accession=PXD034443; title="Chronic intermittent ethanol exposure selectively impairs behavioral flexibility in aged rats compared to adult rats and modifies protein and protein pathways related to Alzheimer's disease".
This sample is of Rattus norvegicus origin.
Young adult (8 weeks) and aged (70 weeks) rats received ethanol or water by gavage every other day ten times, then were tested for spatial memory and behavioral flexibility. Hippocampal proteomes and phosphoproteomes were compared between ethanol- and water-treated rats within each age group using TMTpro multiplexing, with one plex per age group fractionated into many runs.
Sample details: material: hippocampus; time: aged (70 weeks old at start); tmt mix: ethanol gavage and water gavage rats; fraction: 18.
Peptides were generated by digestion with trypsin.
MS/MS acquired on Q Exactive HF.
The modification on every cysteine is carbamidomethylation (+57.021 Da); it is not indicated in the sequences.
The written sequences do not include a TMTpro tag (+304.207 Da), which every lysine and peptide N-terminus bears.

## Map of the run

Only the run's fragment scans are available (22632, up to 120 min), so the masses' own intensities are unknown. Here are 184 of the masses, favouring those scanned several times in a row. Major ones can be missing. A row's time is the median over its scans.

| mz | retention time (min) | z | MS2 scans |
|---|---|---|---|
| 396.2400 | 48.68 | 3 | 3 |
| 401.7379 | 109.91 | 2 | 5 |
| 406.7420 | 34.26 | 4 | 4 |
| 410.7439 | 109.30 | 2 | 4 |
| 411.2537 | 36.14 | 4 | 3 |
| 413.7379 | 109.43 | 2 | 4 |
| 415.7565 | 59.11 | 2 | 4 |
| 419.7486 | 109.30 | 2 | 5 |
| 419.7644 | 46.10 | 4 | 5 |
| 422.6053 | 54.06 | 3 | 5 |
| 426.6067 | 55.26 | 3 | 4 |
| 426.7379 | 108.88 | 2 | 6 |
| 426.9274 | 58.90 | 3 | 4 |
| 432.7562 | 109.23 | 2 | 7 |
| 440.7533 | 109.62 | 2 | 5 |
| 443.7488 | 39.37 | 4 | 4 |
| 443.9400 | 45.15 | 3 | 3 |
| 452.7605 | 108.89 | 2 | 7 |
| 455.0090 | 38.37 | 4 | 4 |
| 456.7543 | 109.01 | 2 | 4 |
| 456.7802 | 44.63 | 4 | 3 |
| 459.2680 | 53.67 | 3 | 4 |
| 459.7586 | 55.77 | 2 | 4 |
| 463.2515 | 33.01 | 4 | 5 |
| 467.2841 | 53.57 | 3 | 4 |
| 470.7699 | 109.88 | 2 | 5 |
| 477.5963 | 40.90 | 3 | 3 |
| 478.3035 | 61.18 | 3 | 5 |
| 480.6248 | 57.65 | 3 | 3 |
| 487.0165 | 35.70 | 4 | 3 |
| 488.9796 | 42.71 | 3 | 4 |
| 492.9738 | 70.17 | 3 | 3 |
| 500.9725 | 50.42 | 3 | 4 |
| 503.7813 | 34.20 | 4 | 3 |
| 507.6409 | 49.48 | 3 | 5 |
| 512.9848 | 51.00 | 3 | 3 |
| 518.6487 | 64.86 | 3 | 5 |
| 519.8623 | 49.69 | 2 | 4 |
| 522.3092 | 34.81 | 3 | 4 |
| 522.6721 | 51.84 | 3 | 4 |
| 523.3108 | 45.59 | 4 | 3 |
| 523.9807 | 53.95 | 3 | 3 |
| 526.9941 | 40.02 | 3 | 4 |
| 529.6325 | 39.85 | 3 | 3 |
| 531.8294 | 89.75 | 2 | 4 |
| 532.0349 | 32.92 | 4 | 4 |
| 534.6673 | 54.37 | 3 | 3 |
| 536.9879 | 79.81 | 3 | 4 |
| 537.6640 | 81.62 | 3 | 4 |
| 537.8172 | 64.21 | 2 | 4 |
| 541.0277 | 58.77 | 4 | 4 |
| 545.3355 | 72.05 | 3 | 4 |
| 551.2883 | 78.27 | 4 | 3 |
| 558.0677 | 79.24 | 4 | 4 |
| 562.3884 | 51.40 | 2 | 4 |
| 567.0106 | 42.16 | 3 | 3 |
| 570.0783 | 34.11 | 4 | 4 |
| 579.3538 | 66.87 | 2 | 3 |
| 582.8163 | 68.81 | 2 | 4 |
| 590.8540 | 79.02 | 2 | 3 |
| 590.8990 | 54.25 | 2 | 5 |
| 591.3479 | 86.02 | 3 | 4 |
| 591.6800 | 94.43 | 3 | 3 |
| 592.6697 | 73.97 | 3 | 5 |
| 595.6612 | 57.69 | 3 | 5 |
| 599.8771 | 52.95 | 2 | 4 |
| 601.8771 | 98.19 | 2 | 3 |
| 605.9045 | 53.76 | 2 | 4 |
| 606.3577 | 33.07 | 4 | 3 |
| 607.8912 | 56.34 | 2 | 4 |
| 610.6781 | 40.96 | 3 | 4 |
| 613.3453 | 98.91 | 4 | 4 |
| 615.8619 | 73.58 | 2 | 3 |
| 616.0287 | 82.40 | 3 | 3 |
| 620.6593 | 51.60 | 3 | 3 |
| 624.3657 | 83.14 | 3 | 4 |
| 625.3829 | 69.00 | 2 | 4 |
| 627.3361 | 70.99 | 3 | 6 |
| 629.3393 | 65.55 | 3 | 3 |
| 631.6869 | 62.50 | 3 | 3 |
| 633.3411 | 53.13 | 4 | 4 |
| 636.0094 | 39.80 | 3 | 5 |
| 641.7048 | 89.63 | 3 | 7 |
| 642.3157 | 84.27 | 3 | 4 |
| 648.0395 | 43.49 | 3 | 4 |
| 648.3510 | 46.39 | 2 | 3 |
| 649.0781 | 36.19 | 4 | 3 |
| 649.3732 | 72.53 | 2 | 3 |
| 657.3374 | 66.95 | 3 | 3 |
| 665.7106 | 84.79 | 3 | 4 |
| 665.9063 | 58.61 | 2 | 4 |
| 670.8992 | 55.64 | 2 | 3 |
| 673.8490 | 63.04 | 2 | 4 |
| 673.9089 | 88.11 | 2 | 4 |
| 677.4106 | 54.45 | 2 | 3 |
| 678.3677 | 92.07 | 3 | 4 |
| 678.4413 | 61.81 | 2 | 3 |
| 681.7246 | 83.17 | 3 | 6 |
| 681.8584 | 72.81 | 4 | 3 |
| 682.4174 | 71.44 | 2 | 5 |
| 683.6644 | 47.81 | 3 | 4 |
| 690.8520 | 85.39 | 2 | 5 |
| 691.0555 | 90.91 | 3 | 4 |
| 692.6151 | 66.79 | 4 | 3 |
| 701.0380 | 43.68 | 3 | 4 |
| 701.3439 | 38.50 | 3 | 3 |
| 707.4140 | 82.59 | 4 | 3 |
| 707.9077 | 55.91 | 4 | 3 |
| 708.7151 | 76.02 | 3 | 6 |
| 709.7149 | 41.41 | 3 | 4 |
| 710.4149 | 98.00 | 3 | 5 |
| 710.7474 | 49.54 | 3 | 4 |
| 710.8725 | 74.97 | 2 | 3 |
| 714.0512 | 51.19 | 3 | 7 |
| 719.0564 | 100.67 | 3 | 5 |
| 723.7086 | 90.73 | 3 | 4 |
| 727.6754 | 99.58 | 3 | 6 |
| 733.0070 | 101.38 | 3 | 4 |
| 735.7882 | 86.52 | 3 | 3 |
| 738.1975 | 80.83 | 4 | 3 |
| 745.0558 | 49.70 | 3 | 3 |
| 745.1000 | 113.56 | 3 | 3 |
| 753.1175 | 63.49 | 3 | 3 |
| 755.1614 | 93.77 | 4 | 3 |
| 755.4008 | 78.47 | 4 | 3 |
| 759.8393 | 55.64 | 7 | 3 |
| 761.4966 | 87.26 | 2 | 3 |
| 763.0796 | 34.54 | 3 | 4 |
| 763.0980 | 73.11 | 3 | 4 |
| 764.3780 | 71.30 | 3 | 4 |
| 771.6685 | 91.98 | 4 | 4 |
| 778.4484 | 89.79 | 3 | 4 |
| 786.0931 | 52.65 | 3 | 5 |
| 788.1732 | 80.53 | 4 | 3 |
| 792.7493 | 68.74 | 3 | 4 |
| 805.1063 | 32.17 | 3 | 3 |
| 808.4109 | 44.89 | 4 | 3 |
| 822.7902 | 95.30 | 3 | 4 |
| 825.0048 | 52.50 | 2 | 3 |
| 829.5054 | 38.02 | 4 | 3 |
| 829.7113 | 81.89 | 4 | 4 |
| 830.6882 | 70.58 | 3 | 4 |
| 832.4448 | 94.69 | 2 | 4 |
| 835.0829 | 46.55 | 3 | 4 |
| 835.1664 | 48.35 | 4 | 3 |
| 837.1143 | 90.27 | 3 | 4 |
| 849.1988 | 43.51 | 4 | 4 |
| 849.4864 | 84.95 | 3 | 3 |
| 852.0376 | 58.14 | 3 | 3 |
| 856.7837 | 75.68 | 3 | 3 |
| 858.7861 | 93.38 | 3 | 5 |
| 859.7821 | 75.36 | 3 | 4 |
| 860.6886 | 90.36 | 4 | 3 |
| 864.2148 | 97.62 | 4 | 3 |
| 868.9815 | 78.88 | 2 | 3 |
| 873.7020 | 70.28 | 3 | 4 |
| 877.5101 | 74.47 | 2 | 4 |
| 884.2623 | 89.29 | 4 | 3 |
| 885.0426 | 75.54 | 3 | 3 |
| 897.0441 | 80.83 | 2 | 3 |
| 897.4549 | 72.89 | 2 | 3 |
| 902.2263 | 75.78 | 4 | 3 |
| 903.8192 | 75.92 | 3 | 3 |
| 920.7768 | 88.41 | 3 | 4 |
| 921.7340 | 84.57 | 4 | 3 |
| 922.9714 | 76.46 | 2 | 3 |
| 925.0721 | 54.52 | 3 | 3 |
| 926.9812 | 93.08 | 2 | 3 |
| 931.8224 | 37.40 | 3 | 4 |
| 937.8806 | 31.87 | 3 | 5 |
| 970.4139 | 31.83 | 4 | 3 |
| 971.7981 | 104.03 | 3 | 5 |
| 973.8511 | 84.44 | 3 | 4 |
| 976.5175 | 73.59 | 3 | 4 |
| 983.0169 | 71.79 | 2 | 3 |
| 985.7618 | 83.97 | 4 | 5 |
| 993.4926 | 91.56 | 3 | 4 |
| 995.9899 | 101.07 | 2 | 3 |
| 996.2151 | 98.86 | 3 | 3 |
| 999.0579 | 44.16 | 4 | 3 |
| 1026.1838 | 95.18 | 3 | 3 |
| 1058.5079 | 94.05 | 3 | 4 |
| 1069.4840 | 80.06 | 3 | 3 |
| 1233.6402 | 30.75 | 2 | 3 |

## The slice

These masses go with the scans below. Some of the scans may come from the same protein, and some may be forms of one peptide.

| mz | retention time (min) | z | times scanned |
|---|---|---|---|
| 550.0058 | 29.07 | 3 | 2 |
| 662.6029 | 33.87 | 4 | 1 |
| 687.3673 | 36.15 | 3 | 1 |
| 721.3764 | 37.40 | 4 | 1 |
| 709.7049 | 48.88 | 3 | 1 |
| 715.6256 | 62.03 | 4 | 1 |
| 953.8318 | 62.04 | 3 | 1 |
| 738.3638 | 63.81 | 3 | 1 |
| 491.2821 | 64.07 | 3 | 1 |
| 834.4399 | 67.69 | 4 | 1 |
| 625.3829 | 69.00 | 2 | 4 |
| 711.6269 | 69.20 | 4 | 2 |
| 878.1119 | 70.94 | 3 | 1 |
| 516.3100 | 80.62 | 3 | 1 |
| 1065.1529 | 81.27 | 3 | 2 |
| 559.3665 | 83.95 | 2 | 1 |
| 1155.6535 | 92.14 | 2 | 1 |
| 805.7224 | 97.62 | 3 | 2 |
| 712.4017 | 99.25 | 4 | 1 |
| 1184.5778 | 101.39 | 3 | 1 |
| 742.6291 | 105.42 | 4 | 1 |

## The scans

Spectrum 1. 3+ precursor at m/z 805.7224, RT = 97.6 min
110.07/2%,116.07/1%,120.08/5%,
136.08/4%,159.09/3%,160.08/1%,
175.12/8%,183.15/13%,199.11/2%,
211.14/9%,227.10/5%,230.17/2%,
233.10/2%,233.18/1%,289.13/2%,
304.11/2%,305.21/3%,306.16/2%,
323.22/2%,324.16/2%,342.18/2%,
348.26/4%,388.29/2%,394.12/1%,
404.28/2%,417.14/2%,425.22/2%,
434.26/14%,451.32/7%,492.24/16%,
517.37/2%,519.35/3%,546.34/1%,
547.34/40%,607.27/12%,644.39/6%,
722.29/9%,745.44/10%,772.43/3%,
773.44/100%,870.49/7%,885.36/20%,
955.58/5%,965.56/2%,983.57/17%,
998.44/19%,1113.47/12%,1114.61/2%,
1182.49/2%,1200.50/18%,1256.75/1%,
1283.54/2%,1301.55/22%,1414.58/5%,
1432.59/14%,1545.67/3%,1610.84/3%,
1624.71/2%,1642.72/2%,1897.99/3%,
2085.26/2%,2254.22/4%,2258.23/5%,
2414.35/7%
Fragment ions:
175.12,y1 +R
306.16,y2 +M
492.24,y3 +W
607.27,y4 +D
722.29,y5 +D
885.36,y6 +Y
998.44,y7 +L
1113.47,y8 +D
1200.50,y9 +S
1301.55,y10 +T
1432.59,y11 +M
1545.67,y12 +L
1642.72,y13 +P
434.26,b1 +E
547.34,b2 +L
644.39,b3 +P
773.44,b4 +E
870.49,b5 +P
983.57,b6 +L
1114.61,b7 +M
289.13,y2-17
1182.49,y9-18
1283.54,y10-18
1414.58,y11-18
1624.71,y13-18
965.56,b6-18
519.35,a2
745.44,a4
955.58,a6
183.15,LP-28 internal
199.11,PE-28 internal
211.14,LP internal
227.10,PE internal
233.10,MT internal
304.11,TSD internal
324.16,PEP internal
342.18,PLM internal
394.12,YDD internal
417.14,DDW internal
136.08,Imm-Y
159.09,Imm-W
305.21,cleaved tag
ID: ELPEPLMTSDLYDDWMR [0.99]
Protein: SH3 domain-binding protein 1 (Sh3bp1, D3ZFJ3)

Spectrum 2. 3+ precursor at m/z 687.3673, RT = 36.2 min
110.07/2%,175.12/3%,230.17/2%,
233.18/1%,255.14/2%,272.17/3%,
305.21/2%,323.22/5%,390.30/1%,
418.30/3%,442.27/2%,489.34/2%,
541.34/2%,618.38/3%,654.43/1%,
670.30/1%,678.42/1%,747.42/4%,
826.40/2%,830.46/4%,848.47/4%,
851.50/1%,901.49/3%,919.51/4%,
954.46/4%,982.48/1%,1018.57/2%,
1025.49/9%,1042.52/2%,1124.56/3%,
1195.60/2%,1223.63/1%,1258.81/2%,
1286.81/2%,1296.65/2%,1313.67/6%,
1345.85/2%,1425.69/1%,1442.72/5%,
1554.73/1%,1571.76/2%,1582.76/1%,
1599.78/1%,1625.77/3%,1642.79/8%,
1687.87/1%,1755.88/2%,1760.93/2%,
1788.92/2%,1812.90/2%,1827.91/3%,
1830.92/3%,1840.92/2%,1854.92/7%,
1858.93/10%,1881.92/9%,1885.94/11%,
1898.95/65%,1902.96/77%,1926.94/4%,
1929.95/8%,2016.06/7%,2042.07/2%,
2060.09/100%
Fragment ions:
175.12,y1 +R
272.17,y2 +P
1042.52,y9
1313.67,y12 +TAV
1442.72,y13 +E
1571.76,y14 +E
1642.79,y15 +A
418.30,b1 +I
489.34,b2 +A
618.38,b3 +E
747.42,b4 +E
848.47,b5 +T
919.51,b6 +A
1018.57,b7 +V
1687.87,b13
1788.92,b14 +T
255.14,y2-17
670.30,y6-17
826.40,y7-17
954.46,y8-17
1025.49,y9-17
1124.56,y10-17
1195.60,y11-17
1296.65,y12-17
1425.69,y13-17
1554.73,y14-17
1625.77,y15-17
830.46,b5-18
901.49,b6-18
390.30,a1
1760.93,a14
2060.09,precursor
305.21,cleaved tag
ID: IAEETAVAQRPGCTPR [0.99]
Protein: Golgin subfamily A member 1 (Golga1, A6JEW1)

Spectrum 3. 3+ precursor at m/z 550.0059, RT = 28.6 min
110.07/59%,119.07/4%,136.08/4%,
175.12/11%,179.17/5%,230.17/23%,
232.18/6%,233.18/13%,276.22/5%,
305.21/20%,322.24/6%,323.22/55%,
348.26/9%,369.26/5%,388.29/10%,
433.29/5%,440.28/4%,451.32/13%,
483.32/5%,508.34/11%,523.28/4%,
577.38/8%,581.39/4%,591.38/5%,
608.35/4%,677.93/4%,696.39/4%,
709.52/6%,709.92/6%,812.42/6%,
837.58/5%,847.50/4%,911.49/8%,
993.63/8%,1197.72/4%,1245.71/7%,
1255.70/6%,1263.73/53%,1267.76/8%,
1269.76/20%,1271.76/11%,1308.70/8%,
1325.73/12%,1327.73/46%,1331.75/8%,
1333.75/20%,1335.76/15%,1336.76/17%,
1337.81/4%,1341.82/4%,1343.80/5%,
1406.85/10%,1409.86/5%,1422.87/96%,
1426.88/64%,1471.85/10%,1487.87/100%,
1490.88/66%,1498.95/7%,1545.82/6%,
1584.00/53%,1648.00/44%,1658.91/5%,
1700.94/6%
Fragment ions:
451.32,y1 +K
508.34,y2 +G
812.42,y5 +CSG
911.49,y6 +V
369.26,b1^2 +K
709.52,a1
1648.00,precursor
305.21,cleaved tag
ID: KVCSGGK [0.90]
Protein: Serine/threonine-protein phosphatase 2A 55 kDa regulatory subunit B delta isoform (Ppp2r2d, P56932)

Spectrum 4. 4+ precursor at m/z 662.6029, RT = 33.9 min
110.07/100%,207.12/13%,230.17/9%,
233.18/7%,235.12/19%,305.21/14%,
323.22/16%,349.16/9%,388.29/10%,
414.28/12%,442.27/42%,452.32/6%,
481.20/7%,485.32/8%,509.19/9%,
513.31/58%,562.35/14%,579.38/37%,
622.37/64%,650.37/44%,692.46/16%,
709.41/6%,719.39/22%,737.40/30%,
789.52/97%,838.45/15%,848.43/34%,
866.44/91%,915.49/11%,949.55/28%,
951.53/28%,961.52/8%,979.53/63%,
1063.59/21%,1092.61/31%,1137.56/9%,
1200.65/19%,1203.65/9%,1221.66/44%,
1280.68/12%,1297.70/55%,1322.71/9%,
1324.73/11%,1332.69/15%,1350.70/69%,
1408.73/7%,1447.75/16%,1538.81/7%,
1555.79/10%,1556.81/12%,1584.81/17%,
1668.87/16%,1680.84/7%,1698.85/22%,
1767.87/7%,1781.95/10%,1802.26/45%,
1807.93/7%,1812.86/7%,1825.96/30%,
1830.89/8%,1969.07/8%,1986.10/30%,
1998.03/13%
Fragment ions:
579.38,y2 +QK
692.46,y3 +L
789.52,y4 +P
949.55,y5 +C
1063.59,y6 +N
1200.65,y7 +H
1297.70,y8 +P
1555.79,y10 +EE
1668.87,y11 +L
1781.95,y12 +I
1998.03,y14 +SE
442.27,b1 +H
513.31,b2 +A
650.37,b3 +H
737.40,b4 +S
866.44,b5 +E
979.53,b6 +I
1092.61,b7 +L
1221.66,b8 +E
1350.70,b9 +E
1447.75,b10 +P
1584.81,b11 +H
1698.85,b12 +N
562.35,y2-17
1280.68,y8-17
1408.73,y9-18
719.39,b4-18
848.43,b5-18
961.52,b6-18
1203.65,b8-18
1332.69,b9-18
1680.84,b12-18
414.28,a1
485.32,a2
622.37,a3
709.41,a4
838.45,a5
951.53,a6
1322.71,a9
1556.81,a11
207.12,PH-28 internal
235.12,PH internal
349.16,PHN internal
509.19,PHNC internal
110.07,Imm-H
305.21,cleaved tag
ID: HAHSEILEEPHNCPLQK [0.99]
Protein: CST complex subunit CTC1 (Ctc1, A0A8I6AE77)

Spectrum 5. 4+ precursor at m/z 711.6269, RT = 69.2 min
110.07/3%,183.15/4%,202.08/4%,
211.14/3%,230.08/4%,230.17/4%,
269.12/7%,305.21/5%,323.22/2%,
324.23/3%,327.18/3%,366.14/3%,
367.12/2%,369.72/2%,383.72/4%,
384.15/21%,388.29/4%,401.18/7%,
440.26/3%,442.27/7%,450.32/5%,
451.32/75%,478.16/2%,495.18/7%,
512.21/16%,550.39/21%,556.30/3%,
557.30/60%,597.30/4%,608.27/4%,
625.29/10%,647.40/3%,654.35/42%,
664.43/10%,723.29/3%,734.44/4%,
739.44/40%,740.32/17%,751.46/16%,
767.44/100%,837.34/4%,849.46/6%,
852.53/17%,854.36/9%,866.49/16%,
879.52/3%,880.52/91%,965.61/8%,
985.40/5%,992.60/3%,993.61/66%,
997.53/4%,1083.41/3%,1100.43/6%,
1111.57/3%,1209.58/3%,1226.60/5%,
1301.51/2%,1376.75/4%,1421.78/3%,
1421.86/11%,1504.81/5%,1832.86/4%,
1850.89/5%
Fragment ions:
451.32,y1 +K
550.39,y2 +V
664.43,y3 +N
751.46,y4 +S
866.49,y5 +D
997.53,y6 +M
1111.57,y7 +N
1226.60,y8 +D
1850.89,y14
442.27,b1 +H
557.30,b2 +D
654.35,b3 +P
767.44,b4 +L
880.52,b5 +L
993.61,b6 +I
1376.75,b10
1504.81,b11 +Q
647.40,y3-17
734.44,y4-17
849.46,y5-17
1209.58,y8-17
1832.86,y14-18
739.44,a4
852.53,a5
965.61,a6
183.15,PL-28 internal
202.08,SN internal
211.14,PL internal
230.08,ND internal
269.12,PGN internal
324.23,PLL internal
384.15,PGND internal
512.21,PGNDQ internal
625.29,PGNDQI internal
110.07,Imm-H
305.21,cleaved tag
ID: HDPLLIPGNDQIDNMDSNVK [0.99]
Protein: Calcium-activated potassium channel subunit alpha-1 (Kcnma1, Q62976)

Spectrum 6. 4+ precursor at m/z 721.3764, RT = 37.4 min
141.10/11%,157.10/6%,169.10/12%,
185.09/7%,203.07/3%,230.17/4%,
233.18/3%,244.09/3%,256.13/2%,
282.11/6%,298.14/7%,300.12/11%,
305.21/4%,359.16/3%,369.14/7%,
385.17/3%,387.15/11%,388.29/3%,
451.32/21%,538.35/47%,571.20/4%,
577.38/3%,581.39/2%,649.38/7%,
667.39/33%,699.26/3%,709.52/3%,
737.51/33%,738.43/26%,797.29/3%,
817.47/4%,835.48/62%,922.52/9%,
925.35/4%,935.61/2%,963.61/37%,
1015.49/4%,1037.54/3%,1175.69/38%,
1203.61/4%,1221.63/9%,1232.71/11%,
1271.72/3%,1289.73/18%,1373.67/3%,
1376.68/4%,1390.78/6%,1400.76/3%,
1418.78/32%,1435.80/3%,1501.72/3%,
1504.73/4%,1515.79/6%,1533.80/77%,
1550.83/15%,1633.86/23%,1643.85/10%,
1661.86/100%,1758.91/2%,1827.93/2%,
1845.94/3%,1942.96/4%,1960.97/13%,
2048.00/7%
Fragment ions:
451.32,y1 +K
538.35,y2 +S
667.39,y3 +E
738.43,y4 +A
835.48,y5 +P
922.52,y6 +S
1037.54,y7 +D
1221.63,y9 +PS
737.51,b1 +K
963.61,b3 +PE
1175.69,b5 +PD
1232.71,b6 +G
1289.73,b7 +G
1418.78,b8 +E
1533.80,b9 +D
1661.86,b10 +Q
1758.91,b11 +P
1845.94,b12 +S
1960.97,b13 +D
2048.00,b14 +S
649.38,y3-18
817.47,y5-18
1203.61,y9-18
1271.72,b7-18
1400.76,b8-18
1515.79,b9-18
1643.85,b10-18
1827.93,b12-18
1942.96,b13-18
709.52,a1
935.61,a3
1390.78,a8
1633.86,a10
141.10,PA-28 internal
157.10,PS-28 internal
169.10,PA internal
185.09,PS internal
203.07,SD internal
244.09,DQ internal
256.13,SPA internal
282.11,PSD-18 internal
298.14,PAE internal
300.12,PSD internal
385.17,SPAE internal
387.15,PSDS internal
571.20,PDGGED internal
305.21,cleaved tag
ID: KPEPDGGEDQPSDSPAESK [0.99]
Protein: ubiquitinyl hydrolase 1 (Otud7b, A0A0G2K5N0)

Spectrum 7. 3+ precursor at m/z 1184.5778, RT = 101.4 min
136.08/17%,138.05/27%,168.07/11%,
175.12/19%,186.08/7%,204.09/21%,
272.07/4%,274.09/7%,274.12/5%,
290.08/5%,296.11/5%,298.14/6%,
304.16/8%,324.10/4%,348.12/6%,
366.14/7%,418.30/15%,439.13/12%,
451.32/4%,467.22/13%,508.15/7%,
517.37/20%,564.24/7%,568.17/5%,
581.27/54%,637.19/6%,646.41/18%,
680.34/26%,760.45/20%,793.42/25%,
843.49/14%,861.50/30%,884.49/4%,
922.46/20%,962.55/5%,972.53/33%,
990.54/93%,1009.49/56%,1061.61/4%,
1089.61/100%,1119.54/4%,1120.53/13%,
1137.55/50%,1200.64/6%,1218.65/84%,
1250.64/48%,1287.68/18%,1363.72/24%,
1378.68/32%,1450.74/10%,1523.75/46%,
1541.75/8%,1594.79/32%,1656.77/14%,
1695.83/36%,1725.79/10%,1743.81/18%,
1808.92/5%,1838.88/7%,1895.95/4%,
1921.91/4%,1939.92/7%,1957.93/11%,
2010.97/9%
Fragment ions:
175.12,y1 +R
304.16,y2 +E
467.22,y3 +Y
581.27,y4 +N
680.34,y5 +V
793.42,y6 +L
922.46,y7 +E
1009.49,y8 +S
1137.55,y9 +Q
1250.64,y10 +L
1363.72,y11 +L
1523.75,y12 +C
1594.79,y13 +A
1695.83,y14 +T
1808.92,y15 +L
1895.95,y16 +S
2010.97,y17 +D
418.30,b1 +L
517.37,b2 +V
646.41,b3 +E
760.45,b4 +N
861.50,b5 +T
990.54,b6 +E
1089.61,b7 +V
1218.65,b8 +E
1378.68,b9 +C
1541.75,b10 +Y
1656.77,b11 +D
1743.81,b12 +S
1957.93,b14 +LT
564.24,y4-17
1119.54,y9-18
1120.53,y9-17
843.49,b5-18
972.53,b6-18
1200.64,b8-18
1725.79,b12-18
1838.88,b13-18
1939.92,b14-18
962.55,a6
1061.61,a7
272.07,EC-18 internal
274.12,CL internal
290.08,EC internal
296.11,CY-28 internal
324.10,CY internal
439.13,CYD internal
568.17,ECYD internal
136.08,Imm-Y
ID: LVENTEVECYDSLTACLLQSELVNYER [0.99]
Protein: Tetratricopeptide repeat domain 9B (Ttc9b, D3ZTK0)

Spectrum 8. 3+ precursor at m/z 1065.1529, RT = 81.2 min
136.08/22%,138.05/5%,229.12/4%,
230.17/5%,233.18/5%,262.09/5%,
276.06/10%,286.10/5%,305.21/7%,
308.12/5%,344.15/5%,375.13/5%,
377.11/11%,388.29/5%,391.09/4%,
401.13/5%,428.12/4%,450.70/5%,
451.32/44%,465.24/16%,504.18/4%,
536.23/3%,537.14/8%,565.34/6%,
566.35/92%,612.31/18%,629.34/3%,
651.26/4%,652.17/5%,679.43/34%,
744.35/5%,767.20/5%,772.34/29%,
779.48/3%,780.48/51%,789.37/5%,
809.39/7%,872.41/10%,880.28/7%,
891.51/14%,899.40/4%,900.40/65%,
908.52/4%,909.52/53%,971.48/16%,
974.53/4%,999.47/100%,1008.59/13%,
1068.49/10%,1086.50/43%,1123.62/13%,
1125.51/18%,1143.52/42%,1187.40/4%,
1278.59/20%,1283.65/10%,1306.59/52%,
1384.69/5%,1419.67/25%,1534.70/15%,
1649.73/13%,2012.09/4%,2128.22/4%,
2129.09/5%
Fragment ions:
451.32,y1 +K
566.35,y2 +D
679.43,y3 +I
780.48,y4 +T
909.52,y5 +E
1008.59,y6 +V
1123.62,y7 +D
1283.65,y8 +C
1384.69,y9 +T
465.24,b1 +C
612.31,b2 +F
772.34,b3 +C
900.40,b4 +Q
999.47,b5 +V
1086.50,b6 +S
1143.52,b7 +G
1306.59,b8 +Y
1419.67,b9 +L
1534.70,b10 +D
1649.73,b11 +D
891.51,y5-18
1068.49,b6-18
1125.51,b7-18
744.35,a3
872.41,a4
971.48,a5
1278.59,a8
229.12,LD internal
262.09,CT internal
276.06,DC internal
308.12,SGY internal
344.15,LDD internal
375.13,CDV internal
377.11,DCT internal
391.09,DDC internal
504.18,LDDC internal
537.14,DCTC internal
136.08,Imm-Y
305.21,cleaved tag
ID: CFCQVSGYLDDCTCDVETIDK [0.99]
Protein: ERO1-like protein alpha (Ero1a, Q8R4A1)

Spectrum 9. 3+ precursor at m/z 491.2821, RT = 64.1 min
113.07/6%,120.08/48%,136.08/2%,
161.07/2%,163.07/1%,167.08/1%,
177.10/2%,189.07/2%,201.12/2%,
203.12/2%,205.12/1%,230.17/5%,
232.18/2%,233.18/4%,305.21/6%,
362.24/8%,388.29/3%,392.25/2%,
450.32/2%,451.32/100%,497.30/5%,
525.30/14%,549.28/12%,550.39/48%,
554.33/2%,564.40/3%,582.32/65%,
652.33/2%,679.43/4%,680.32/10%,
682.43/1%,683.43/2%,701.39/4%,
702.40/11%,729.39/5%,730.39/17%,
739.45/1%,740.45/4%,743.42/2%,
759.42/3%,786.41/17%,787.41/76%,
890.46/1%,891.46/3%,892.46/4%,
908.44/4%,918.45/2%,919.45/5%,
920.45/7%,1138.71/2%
Fragment ions:
451.32,y1 +K
564.40,y2 +I
679.43,y3 +D
549.28,b2 +ED
680.32,b3 +M
908.44,b5 +ID
652.33,a3
305.21,cleaved tag
ID: EDMIDIK [0.95]
Protein: Ras-related protein Rab-6A (Rab6a, Q9WVB1)

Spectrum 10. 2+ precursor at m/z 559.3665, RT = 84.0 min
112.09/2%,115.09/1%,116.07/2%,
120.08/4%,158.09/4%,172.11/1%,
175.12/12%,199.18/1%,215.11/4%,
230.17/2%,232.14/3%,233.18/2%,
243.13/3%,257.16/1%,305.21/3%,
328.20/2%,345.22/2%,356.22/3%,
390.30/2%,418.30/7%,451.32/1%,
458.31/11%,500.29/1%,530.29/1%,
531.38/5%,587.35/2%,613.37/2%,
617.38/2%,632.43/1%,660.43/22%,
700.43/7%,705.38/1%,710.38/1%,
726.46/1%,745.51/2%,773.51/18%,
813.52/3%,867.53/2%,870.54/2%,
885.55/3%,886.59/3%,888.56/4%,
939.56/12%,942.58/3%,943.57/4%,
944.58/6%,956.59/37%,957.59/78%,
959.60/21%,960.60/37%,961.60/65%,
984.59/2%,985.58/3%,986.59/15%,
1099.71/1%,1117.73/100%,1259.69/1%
Fragment ions:
175.12,y1 +R
232.14,y2 +G
345.22,y3 +I
458.31,y4 +L
587.35,y5 +E
700.43,y6 +L
418.30,b1 +L
531.38,b2 +L
660.43,b3 +E
773.51,b4 +L
886.59,b5 +I
158.09,y1-17
215.11,y2-17
328.20,y3-17
390.30,a1
632.43,a3
745.51,a4
1117.73,precursor
112.09,Imm-R-17
305.21,cleaved tag
ID: LLELIGR [0.99]
Protein: receptor protein serine/threonine kinase (Bmpr2, F1LQC5)

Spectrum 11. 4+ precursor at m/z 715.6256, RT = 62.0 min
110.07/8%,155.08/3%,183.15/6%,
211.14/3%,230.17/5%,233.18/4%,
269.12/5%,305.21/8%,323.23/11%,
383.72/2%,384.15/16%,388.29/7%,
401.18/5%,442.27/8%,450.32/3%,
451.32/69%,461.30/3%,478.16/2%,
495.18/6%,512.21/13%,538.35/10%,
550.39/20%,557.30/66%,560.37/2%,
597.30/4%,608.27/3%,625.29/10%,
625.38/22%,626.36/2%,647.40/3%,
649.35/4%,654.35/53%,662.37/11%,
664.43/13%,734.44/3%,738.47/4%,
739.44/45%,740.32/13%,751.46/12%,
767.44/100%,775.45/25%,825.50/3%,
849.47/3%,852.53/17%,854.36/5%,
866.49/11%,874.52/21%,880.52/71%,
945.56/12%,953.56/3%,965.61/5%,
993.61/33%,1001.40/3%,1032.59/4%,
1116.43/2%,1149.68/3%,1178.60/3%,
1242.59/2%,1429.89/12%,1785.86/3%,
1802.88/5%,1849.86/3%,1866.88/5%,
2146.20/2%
Against scan 5, the neutral mass is about 15.99 Da heavier. Recurring here: that scan's b4, b5, b6, y1, y2, y3, y4 and y5. Moved by the same mass: scan 5's y8 to 1242.59, y14 to 1866.88.
Fragment ions:
451.32,y1 +K
550.39,y2 +V
664.43,y3 +N
751.46,y4 +S
866.49,y5 +D
1242.59,y8 +DNM[+15.9949]
1866.88,y14
442.27,b1 +H
557.30,b2 +D
654.35,b3 +P
767.44,b4 +L
880.52,b5 +L
993.61,b6 +I
647.40,y3-17
734.44,y4-17
849.47,y5-17
1178.60,y8-64
1802.88,y14-64
1849.86,y14-17
626.36,a3
739.44,a4
852.53,a5
965.61,a6
155.08,PG internal
183.15,PL-28 internal
211.14,PL internal
269.12,PGN internal
384.15,PGND internal
512.21,PGNDQ internal
625.29,PGNDQI internal
110.07,Imm-H
305.21,cleaved tag
ID: HDPLLIPGNDQIDNM[+15.9949]DSNVK [0.99]
Protein: Calcium-activated potassium channel subunit alpha-1 (Kcnma1, Q62976)

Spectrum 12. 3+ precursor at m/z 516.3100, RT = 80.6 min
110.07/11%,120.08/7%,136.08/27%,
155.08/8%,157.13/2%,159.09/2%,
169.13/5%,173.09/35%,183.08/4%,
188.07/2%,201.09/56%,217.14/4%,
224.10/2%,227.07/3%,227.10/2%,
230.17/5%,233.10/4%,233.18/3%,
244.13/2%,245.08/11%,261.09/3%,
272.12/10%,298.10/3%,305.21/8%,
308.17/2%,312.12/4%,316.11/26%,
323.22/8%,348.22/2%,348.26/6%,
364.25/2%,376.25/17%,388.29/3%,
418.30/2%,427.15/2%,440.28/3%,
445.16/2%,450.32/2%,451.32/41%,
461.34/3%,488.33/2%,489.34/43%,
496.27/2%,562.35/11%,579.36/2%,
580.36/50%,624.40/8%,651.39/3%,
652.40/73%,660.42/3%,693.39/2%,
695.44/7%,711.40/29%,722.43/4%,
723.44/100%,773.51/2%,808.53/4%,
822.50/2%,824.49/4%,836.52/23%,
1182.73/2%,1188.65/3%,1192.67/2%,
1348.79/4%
Fragment ions:
451.32,y1 +K
580.36,y2 +E
711.40,y3 +M
824.49,y4 +L
376.25,b1 +A
489.34,b2 +L
652.40,b3 +Y
723.44,b4 +A
836.52,b5 +L
562.35,y2-18
693.39,y3-18
348.26,a1
461.34,a2
624.40,a3
695.44,a4
808.53,a5
233.10,ME-28 internal
261.09,ME internal
136.08,Imm-Y
305.21,cleaved tag
ID: ALYALMEK [0.99]
Protein: ubiquitinyl hydrolase 1 (Otud7b, A0A0G2K5N0)

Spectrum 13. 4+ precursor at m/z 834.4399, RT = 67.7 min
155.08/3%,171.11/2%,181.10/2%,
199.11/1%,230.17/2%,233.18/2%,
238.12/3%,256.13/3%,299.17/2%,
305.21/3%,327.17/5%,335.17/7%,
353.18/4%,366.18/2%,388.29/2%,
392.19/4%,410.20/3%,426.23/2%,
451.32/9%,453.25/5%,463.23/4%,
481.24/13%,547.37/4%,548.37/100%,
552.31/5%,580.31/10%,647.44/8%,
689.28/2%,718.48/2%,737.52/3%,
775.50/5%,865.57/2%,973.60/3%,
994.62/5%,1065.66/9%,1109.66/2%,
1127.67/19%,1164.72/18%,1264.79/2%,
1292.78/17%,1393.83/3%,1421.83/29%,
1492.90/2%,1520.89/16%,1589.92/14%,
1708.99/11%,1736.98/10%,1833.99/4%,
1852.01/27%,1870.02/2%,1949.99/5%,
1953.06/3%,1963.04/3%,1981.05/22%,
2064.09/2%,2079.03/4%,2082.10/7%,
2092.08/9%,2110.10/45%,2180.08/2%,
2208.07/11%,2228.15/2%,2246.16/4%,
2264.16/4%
Fragment ions:
451.32,y1 +K
548.37,y2 +P
647.44,y3 +V
718.48,y4 +A
775.50,y5 +G
973.60,y7 +PT
1127.67,y9 +PG
737.52,b1 +K
865.57,b2 +Q
994.62,b3 +E
1065.66,b4 +A
1164.72,b5 +V
1292.78,b6 +Q
1421.83,b7 +E
1520.89,b8 +V
1949.99,b11 +S[+79.9663]FD
2079.03,b12 +E
2208.07,b13 +E
1109.66,y9-18
1589.92,b9-98
1736.98,b10-98
1852.01,b11-98
1981.05,b12-98
2110.10,b13-98
2264.16,b15-98
1264.79,a6
1393.83,a7
1492.90,a8
2180.08,a13
155.08,PG internal
171.11,AV internal
181.10,PT-18 internal
199.11,PT internal
238.12,GPT-18 internal
256.13,GPT internal
299.17,AVQ internal
327.17,PTGA internal
353.18,PGPT internal
410.20,PGPTG internal
426.23,PTGAV internal
481.24,PGPTGA internal
305.21,cleaved tag
ID: KQEAVQEVS[+79.9663]FDEEPGPTGAVPK [0.98]
Protein: non-specific serine/threonine protein kinase (Mast3, A0A8I6A5R8)

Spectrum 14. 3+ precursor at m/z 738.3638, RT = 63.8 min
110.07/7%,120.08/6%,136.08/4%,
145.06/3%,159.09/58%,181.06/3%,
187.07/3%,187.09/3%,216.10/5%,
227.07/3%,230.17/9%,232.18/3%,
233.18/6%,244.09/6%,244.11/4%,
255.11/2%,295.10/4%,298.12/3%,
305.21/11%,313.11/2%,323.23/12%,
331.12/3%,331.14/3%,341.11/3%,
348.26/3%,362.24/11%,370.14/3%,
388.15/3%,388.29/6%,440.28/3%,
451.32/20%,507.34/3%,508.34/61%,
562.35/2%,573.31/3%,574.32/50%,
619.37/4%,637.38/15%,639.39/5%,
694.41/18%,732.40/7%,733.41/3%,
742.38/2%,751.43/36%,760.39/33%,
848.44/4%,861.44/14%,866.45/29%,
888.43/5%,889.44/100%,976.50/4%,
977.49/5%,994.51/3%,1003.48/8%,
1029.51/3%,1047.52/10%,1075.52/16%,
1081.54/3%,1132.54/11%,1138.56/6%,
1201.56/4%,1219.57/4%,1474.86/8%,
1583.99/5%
Fragment ions:
451.32,y1 +K
508.34,y2 +G
637.38,y3 +E
694.41,y4 +G
751.43,y5 +G
866.45,y6 +D
994.51,y7 +Q
1081.54,y8 +S
1138.56,y9 +G
362.24,b1 +G
574.32,b3 +PD
760.39,b4 +W
889.44,b5 +E
1075.52,b6 +W
1132.54,b7 +G
1219.57,b8 +S
619.37,y3-18
733.41,y5-18
848.44,y6-18
976.50,y7-18
977.49,y7-17
742.38,b4-18
1201.56,b8-18
732.40,a4
861.44,a5
1047.52,a6
145.06,GS internal
187.07,GE internal
216.10,SQ internal
244.09,QD internal
244.11,WG internal
313.11,SQD-18 internal
331.12,SQD internal
331.14,WGS internal
388.15,GSQD internal
159.09,Imm-W
305.21,cleaved tag
ID: GPDWEWGSQDGGEGK [0.99]
Protein: E3 ubiquitin-protein ligase MIB2 (Mib2, Q68LP1)

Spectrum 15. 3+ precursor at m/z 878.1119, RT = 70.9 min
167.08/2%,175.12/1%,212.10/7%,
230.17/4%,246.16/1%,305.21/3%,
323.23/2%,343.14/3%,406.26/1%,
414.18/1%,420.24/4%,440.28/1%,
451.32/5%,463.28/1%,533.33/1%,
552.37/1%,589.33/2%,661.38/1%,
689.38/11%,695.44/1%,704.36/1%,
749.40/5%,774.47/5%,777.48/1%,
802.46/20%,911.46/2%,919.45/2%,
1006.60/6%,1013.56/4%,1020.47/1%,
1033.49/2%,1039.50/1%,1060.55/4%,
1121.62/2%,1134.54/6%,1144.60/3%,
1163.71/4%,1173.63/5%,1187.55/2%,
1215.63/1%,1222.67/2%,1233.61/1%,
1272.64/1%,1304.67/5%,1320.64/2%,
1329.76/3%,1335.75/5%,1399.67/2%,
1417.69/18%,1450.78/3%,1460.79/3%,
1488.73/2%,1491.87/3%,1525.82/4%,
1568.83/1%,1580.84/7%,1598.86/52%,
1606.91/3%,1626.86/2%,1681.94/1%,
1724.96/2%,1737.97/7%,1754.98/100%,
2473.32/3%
Fragment ions:
175.12,y1 +R
246.16,y2 +A
589.33,y5 +LTE
704.36,y6 +D
919.45,y8 +NT
1033.49,y9 +N
1134.54,y10 +T
1233.61,y11 +V
1320.64,y12 +S
1417.69,y13 +P
1488.73,y14 +A
406.26,b1 +T
463.28,b2 +G
689.38,b4 +PE
802.46,b5 +I
1013.56,b7 +PN
1144.60,b8 +M
1215.63,b9 +A
1399.67,y13-18
661.38,a4
774.47,a5
343.14,PNM internal
414.18,PNMA internal
305.21,cleaved tag
ID: TGPEIPNMAPSVTNNTDLTEAR [0.99]
Protein: Golgin subfamily A member 1 (Golga1, A6JEW1)

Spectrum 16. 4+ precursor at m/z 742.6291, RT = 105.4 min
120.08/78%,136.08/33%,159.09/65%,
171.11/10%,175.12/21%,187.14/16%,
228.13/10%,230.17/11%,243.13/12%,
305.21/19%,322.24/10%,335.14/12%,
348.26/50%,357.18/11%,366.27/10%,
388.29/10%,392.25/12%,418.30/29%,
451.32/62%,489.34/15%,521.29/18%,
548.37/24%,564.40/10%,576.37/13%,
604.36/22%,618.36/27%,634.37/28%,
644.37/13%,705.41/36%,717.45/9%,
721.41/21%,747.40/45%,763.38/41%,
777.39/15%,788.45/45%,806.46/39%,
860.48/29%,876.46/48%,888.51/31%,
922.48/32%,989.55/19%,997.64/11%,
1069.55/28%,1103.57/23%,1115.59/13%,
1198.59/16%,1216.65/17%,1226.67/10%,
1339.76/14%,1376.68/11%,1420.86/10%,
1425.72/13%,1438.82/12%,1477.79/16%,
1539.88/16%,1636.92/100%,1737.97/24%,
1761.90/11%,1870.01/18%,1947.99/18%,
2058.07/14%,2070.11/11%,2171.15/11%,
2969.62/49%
Fragment ions:
175.12,y1 +R
618.36,y5
747.40,y6 +E
860.48,y7 +L
1103.57,y9 +DQ
1216.65,y10 +L
1376.68,y11 +C
418.30,b1 +L
489.34,b2 +A
576.37,b3 +S
705.41,b4 +E
806.46,b5 +T
788.45,b5-18
548.37,a3
357.18,LDQ internal
159.09,Imm-W
305.21,cleaved tag
ID: LASETLEELDWCLDQLETLQTR [0.99]
Protein: 3',5'-cyclic-AMP phosphodiesterase 4D (Pde4d, P14270)

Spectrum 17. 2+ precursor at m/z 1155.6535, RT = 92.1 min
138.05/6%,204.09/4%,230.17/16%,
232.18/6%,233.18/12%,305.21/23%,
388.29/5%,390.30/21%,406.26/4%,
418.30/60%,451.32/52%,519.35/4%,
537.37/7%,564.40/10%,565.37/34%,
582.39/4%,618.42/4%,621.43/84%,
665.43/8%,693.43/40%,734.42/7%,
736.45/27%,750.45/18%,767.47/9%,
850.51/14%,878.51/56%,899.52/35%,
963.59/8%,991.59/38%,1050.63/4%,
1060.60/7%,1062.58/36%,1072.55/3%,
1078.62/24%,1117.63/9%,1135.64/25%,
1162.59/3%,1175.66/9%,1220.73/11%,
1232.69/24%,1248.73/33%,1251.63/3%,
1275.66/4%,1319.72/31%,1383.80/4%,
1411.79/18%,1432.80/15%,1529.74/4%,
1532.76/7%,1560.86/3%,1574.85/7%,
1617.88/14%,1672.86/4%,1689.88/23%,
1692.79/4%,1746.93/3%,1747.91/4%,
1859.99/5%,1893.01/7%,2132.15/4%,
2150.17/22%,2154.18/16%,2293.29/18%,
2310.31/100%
Fragment ions:
451.32,y1 +K
564.40,y2 +L
621.43,y3 +G
736.45,y4 +D
899.52,y5 +Y
1062.58,y6 +Y
1175.66,y7 +L
1232.69,y8 +G
1319.72,y9 +S
1432.80,y10 +L
1560.86,y11 +Q
1617.88,y12 +G
1893.01,y14 +FQ
418.30,b1 +L
565.37,b2 +F
693.43,b3 +Q
750.45,b4 +G
878.51,b5 +Q
991.59,b6 +L
1078.62,b7 +S
1135.64,b8 +G
1248.73,b9 +L
1411.79,b10 +Y
1574.85,b11 +Y
1689.88,b12 +D
1859.99,b14 +GL
1060.60,b7-18
1117.63,b8-18
1672.86,b12-17
390.30,a1
537.37,a2
665.43,a3
850.51,a5
963.59,a6
1050.63,a7
1220.73,a9
1383.80,a10
2310.31,precursor
305.21,cleaved tag
ID: LFQGQLSGLYYDGLK [0.99]
Protein: Neurexin-3 (Nrxn3, Q07310)

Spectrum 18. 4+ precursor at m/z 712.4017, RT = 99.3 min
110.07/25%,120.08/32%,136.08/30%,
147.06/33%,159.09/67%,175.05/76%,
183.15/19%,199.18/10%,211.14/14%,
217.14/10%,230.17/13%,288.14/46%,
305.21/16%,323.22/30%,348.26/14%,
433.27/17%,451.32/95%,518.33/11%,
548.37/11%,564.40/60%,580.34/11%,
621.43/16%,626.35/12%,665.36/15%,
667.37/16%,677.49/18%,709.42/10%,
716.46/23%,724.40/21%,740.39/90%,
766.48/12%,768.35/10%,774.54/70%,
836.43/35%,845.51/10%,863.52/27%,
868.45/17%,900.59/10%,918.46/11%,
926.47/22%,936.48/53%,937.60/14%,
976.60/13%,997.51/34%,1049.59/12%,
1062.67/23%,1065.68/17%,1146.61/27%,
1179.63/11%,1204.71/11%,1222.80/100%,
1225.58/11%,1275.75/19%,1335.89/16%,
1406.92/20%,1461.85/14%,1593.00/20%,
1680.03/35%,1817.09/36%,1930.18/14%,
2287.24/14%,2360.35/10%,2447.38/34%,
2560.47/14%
Fragment ions:
451.32,y1 +K
564.40,y2 +I
677.49,y3 +L
774.54,y4 +P
937.60,y5 +Y
433.27,b1 +Q
580.34,b2 +F
667.37,b3 +S
724.40,b4 +G
936.48,b6 +PD
1146.61,b8 +PL
918.46,b6-18
120.08,Imm-F
136.08,Imm-Y
305.21,cleaved tag
ID: QFSGPDPLSSTSSSLLYPLIK at M+1 [0.99]
Protein: receptor protein serine/threonine kinase (Bmpr2, F1LQC5)

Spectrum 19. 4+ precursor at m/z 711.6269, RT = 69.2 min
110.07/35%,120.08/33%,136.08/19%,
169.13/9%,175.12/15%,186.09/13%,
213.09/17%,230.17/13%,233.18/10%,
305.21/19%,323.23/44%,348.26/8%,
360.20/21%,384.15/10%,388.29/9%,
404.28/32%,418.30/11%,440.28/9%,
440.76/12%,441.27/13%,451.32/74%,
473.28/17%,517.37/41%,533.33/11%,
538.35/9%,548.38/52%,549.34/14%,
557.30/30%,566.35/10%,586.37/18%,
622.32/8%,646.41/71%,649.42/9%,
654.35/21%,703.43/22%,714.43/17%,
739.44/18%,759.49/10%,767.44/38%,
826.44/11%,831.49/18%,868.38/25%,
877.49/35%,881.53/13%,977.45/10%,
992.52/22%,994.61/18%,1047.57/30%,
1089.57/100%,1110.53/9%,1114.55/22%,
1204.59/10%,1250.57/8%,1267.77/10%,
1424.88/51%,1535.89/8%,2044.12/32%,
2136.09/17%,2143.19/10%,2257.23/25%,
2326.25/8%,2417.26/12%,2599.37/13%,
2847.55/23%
Same precursor as scan 5 and at about the same time. Recurring here: that scan's b2, b3, b4 and y1.
Fragment ions:
451.32,y1 +K
557.30,b2 +HD
654.35,b3 +P
767.44,b4 +L
440.76,b5^2 +L
739.44,a4
110.07,Imm-H
305.21,cleaved tag
441.27,b5^2+i
ID: HDPLLIPGNDQIDNMDSNVK [0.90]
Protein: Calcium-activated potassium channel subunit alpha-1 (Kcnma1, Q62976)

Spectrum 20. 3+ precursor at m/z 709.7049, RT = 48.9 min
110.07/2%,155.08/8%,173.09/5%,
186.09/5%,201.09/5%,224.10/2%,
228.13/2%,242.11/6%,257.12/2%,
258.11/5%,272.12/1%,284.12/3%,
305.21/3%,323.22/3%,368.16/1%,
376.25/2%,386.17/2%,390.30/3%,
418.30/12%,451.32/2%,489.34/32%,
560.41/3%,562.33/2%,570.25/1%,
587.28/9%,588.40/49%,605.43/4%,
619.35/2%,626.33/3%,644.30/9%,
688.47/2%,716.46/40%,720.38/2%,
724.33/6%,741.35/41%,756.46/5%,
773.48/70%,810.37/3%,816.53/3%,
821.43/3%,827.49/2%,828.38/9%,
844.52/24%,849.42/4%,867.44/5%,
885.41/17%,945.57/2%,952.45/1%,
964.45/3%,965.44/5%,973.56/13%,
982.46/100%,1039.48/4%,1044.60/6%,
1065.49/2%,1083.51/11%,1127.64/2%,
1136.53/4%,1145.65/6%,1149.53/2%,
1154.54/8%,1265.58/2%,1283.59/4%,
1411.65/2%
Fragment ions:
587.28,y5
644.30,y6 +G
741.35,y7 +P
828.38,y8 +S
885.41,y9 +G
982.46,y10 +P
1083.51,y11 +T
1154.54,y12 +A
1283.59,y13 +E
1411.65,y15 +GA
418.30,b1 +I
489.34,b2 +A
588.40,b3 +V
716.46,b4 +Q
773.48,b5 +G
844.52,b6 +A
973.56,b7 +E
1044.60,b8 +A
1145.65,b9 +T
570.25,y5-17
724.33,y7-17
810.37,y8-18
964.45,y10-18
965.44,y10-17
1065.49,y11-18
1136.53,y12-18
1265.58,y13-18
756.46,b5-17
827.49,b6-17
1127.64,b9-18
390.30,a1
560.41,a3
688.47,a4
816.53,a6
945.57,a7
155.08,PG internal
173.09,AT internal
186.09,QG internal
201.09,AE internal
224.10,PGS-18 internal
228.13,VQ internal
242.11,PGS internal
257.12,QGA internal
258.11,GAE internal
272.12,AEA internal
386.17,QGAE internal
305.21,cleaved tag
ID: IAVQGAEATPGSPGPARED [0.99]
Protein: non-specific serine/threonine protein kinase (Mast3, A0A8I6A5R8)

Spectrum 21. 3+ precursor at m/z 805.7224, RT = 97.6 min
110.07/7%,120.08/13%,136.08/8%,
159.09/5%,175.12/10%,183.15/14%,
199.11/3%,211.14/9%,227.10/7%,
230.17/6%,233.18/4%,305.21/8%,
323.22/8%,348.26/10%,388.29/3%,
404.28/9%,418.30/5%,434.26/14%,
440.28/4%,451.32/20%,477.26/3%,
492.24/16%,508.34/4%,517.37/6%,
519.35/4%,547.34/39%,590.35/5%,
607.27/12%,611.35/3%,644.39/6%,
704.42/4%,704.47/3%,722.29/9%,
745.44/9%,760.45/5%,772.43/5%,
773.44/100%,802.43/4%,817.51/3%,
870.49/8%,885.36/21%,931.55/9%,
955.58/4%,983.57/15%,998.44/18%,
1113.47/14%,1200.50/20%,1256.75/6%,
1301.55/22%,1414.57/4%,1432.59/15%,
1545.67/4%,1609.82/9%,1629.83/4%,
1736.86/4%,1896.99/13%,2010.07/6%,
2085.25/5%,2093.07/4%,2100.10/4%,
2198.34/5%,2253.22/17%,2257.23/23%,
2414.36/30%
Same precursor as scan 1 and at about the same time. Recurring here: that scan's y5, y6, y7, y8, y9, y10, y11 and y12.
Fragment ions:
175.12,y1 +R
492.24,y3 +WM
607.27,y4 +D
722.29,y5 +D
885.36,y6 +Y
998.44,y7 +L
1113.47,y8 +D
1200.50,y9 +S
1301.55,y10 +T
1432.59,y11 +M
1545.67,y12 +L
434.26,b1 +E
547.34,b2 +L
644.39,b3 +P
773.44,b4 +E
870.49,b5 +P
983.57,b6 +L
1414.57,y11-18
519.35,a2
745.44,a4
955.58,a6
183.15,LP-28 internal
199.11,PE-28 internal
211.14,LP internal
227.10,PE internal
136.08,Imm-Y
159.09,Imm-W
305.21,cleaved tag
ID: ELPEPLMTSDLYDDWMR [0.99]
Protein: SH3 domain-binding protein 1 (Sh3bp1, D3ZFJ3)

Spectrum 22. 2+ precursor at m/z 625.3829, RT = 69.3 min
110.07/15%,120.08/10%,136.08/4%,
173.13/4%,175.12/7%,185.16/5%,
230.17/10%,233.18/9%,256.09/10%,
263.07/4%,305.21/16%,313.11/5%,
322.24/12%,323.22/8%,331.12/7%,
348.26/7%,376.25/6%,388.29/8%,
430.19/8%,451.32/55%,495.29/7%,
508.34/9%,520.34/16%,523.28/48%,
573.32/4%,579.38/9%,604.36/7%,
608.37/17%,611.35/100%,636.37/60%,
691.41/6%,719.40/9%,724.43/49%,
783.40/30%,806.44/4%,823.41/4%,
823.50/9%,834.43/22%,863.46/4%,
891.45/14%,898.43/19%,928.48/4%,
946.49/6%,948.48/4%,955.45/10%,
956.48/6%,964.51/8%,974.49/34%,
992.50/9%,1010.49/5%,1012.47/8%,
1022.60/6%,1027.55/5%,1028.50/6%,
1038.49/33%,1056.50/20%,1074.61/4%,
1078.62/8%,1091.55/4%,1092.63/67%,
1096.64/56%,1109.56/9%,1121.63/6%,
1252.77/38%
Fragment ions: no assignments
ID: unassigned

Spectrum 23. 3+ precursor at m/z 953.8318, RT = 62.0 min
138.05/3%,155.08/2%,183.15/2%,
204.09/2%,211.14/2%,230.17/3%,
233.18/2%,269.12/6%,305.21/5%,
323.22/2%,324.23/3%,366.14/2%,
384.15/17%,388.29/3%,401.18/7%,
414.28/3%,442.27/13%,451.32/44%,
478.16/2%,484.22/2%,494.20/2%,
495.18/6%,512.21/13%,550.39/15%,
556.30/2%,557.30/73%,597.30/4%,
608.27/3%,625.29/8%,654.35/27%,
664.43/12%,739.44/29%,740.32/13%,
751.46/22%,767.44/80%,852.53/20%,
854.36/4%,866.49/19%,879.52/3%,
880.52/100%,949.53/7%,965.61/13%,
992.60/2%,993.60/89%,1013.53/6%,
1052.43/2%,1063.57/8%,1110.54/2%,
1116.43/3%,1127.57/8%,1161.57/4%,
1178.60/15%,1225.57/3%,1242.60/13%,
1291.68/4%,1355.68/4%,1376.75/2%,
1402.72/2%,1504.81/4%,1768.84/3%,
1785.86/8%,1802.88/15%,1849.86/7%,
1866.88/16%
The same neutral mass as scan 11, at another charge and at about the same time. Recurring here: scan 11's b6, y1, y2, y3, y4, y5, y8 and y14.
Fragment ions:
451.32,y1 +K
550.39,y2 +V
664.43,y3 +N
751.46,y4 +S
866.49,y5 +D
1013.53,y6 +M[+15.9949]
1127.57,y7 +N
1242.60,y8 +D
1355.68,y9 +I
1866.88,y14
442.27,b1 +H
557.30,b2 +D
654.35,b3 +P
767.44,b4 +L
880.52,b5 +L
993.60,b6 +I
1376.75,b10
1504.81,b11 +Q
949.53,y6-64
1063.57,y7-64
1110.54,y7-17
1178.60,y8-64
1225.57,y8-17
1291.68,y9-64
1802.88,y14-64
1849.86,y14-17
414.28,a1
739.44,a4
852.53,a5
965.61,a6
155.08,PG internal
183.15,PL-28 internal
211.14,PL internal
269.12,PGN internal
324.23,PLL internal
384.15,PGND internal
512.21,PGNDQ internal
625.29,PGNDQI internal
305.21,cleaved tag
ID: HDPLLIPGNDQIDNM[+15.9949]DSNVK [0.99]
Protein: Calcium-activated potassium channel subunit alpha-1 (Kcnma1, Q62976)

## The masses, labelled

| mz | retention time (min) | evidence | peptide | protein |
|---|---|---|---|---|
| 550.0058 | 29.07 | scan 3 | KVCSGGK | Ppp2r2d |
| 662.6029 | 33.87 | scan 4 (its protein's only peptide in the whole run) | HAHSEILEEPHNCPLQK | Ctc1 (rests on one peptide) |
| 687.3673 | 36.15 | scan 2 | IAEETAVAQRPGCTPR | Golga1 |
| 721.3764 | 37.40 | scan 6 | KPEPDGGEDQPSDSPAESK | Otud7b |
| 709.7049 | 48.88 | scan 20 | IAVQGAEATPGSPGPARED | Mast3 |
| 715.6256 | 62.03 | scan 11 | HDPLLIPGNDQIDNM[+15.9949]DSNVK | Kcnma1 |
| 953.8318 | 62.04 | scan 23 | HDPLLIPGNDQIDNM[+15.9949]DSNVK | Kcnma1 |
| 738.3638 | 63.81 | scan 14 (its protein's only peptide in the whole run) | GPDWEWGSQDGGEGK | Mib2 (rests on one peptide) |
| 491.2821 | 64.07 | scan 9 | EDMIDIK | Rab6a |
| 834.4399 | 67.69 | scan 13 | KQEAVQEVS[+79.9663]FDEEPGPTGAVPK | Mast3 |
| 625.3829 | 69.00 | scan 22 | not assigned | - |
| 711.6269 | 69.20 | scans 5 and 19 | HDPLLIPGNDQIDNMDSNVK | Kcnma1 |
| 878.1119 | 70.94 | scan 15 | TGPEIPNMAPSVTNNTDLTEAR | Golga1 |
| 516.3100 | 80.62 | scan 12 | ALYALMEK | Otud7b |
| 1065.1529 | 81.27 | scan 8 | CFCQVSGYLDDCTCDVETIDK | Ero1a |
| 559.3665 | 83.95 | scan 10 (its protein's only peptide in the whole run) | LLELIGR | Bmpr2 (rests on one peptide) |
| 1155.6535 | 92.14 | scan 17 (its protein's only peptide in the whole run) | LFQGQLSGLYYDGLK | Nrxn3 (rests on one peptide) |
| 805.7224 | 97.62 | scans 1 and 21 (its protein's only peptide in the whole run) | ELPEPLMTSDLYDDWMR | Sh3bp1 (rests on one peptide) |
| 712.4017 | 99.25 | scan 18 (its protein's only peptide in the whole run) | QFSGPDPLSSTSSSLLYPLIK at M+1 | Bmpr2 (rests on one peptide) |
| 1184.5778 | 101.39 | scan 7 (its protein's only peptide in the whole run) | LVENTEVECYDSLTACLLQSELVNYER | Ttc9b (rests on one peptide) |
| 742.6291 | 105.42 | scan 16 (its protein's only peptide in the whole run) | LASETLEELDWCLDQLETLQTR | Pde4d (rests on one peptide) |

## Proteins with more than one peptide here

- Scans 2 and 15: 2 peptides of Golgin subfamily A member 1 (Golga1, A6JEW1). These scans cover residues 9-24 and 661-682 of its 758 residues.
- Scans 6 and 12: 2 peptides of ubiquitinyl hydrolase 1 (Otud7b, A0A0G2K5N0). These scans cover residues 239-246 and 690-708 of its 864 residues.
- Scans 10 and 18: 2 peptides of receptor protein serine/threonine kinase (Bmpr2, F1LQC5). These scans cover residues 219-225 and 706-726 of its 1052 residues.
- Scans 13 and 20: 2 peptides of non-specific serine/threonine protein kinase (Mast3, A0A8I6A5R8). These scans cover residues 1290-1330 of its 1330 residues.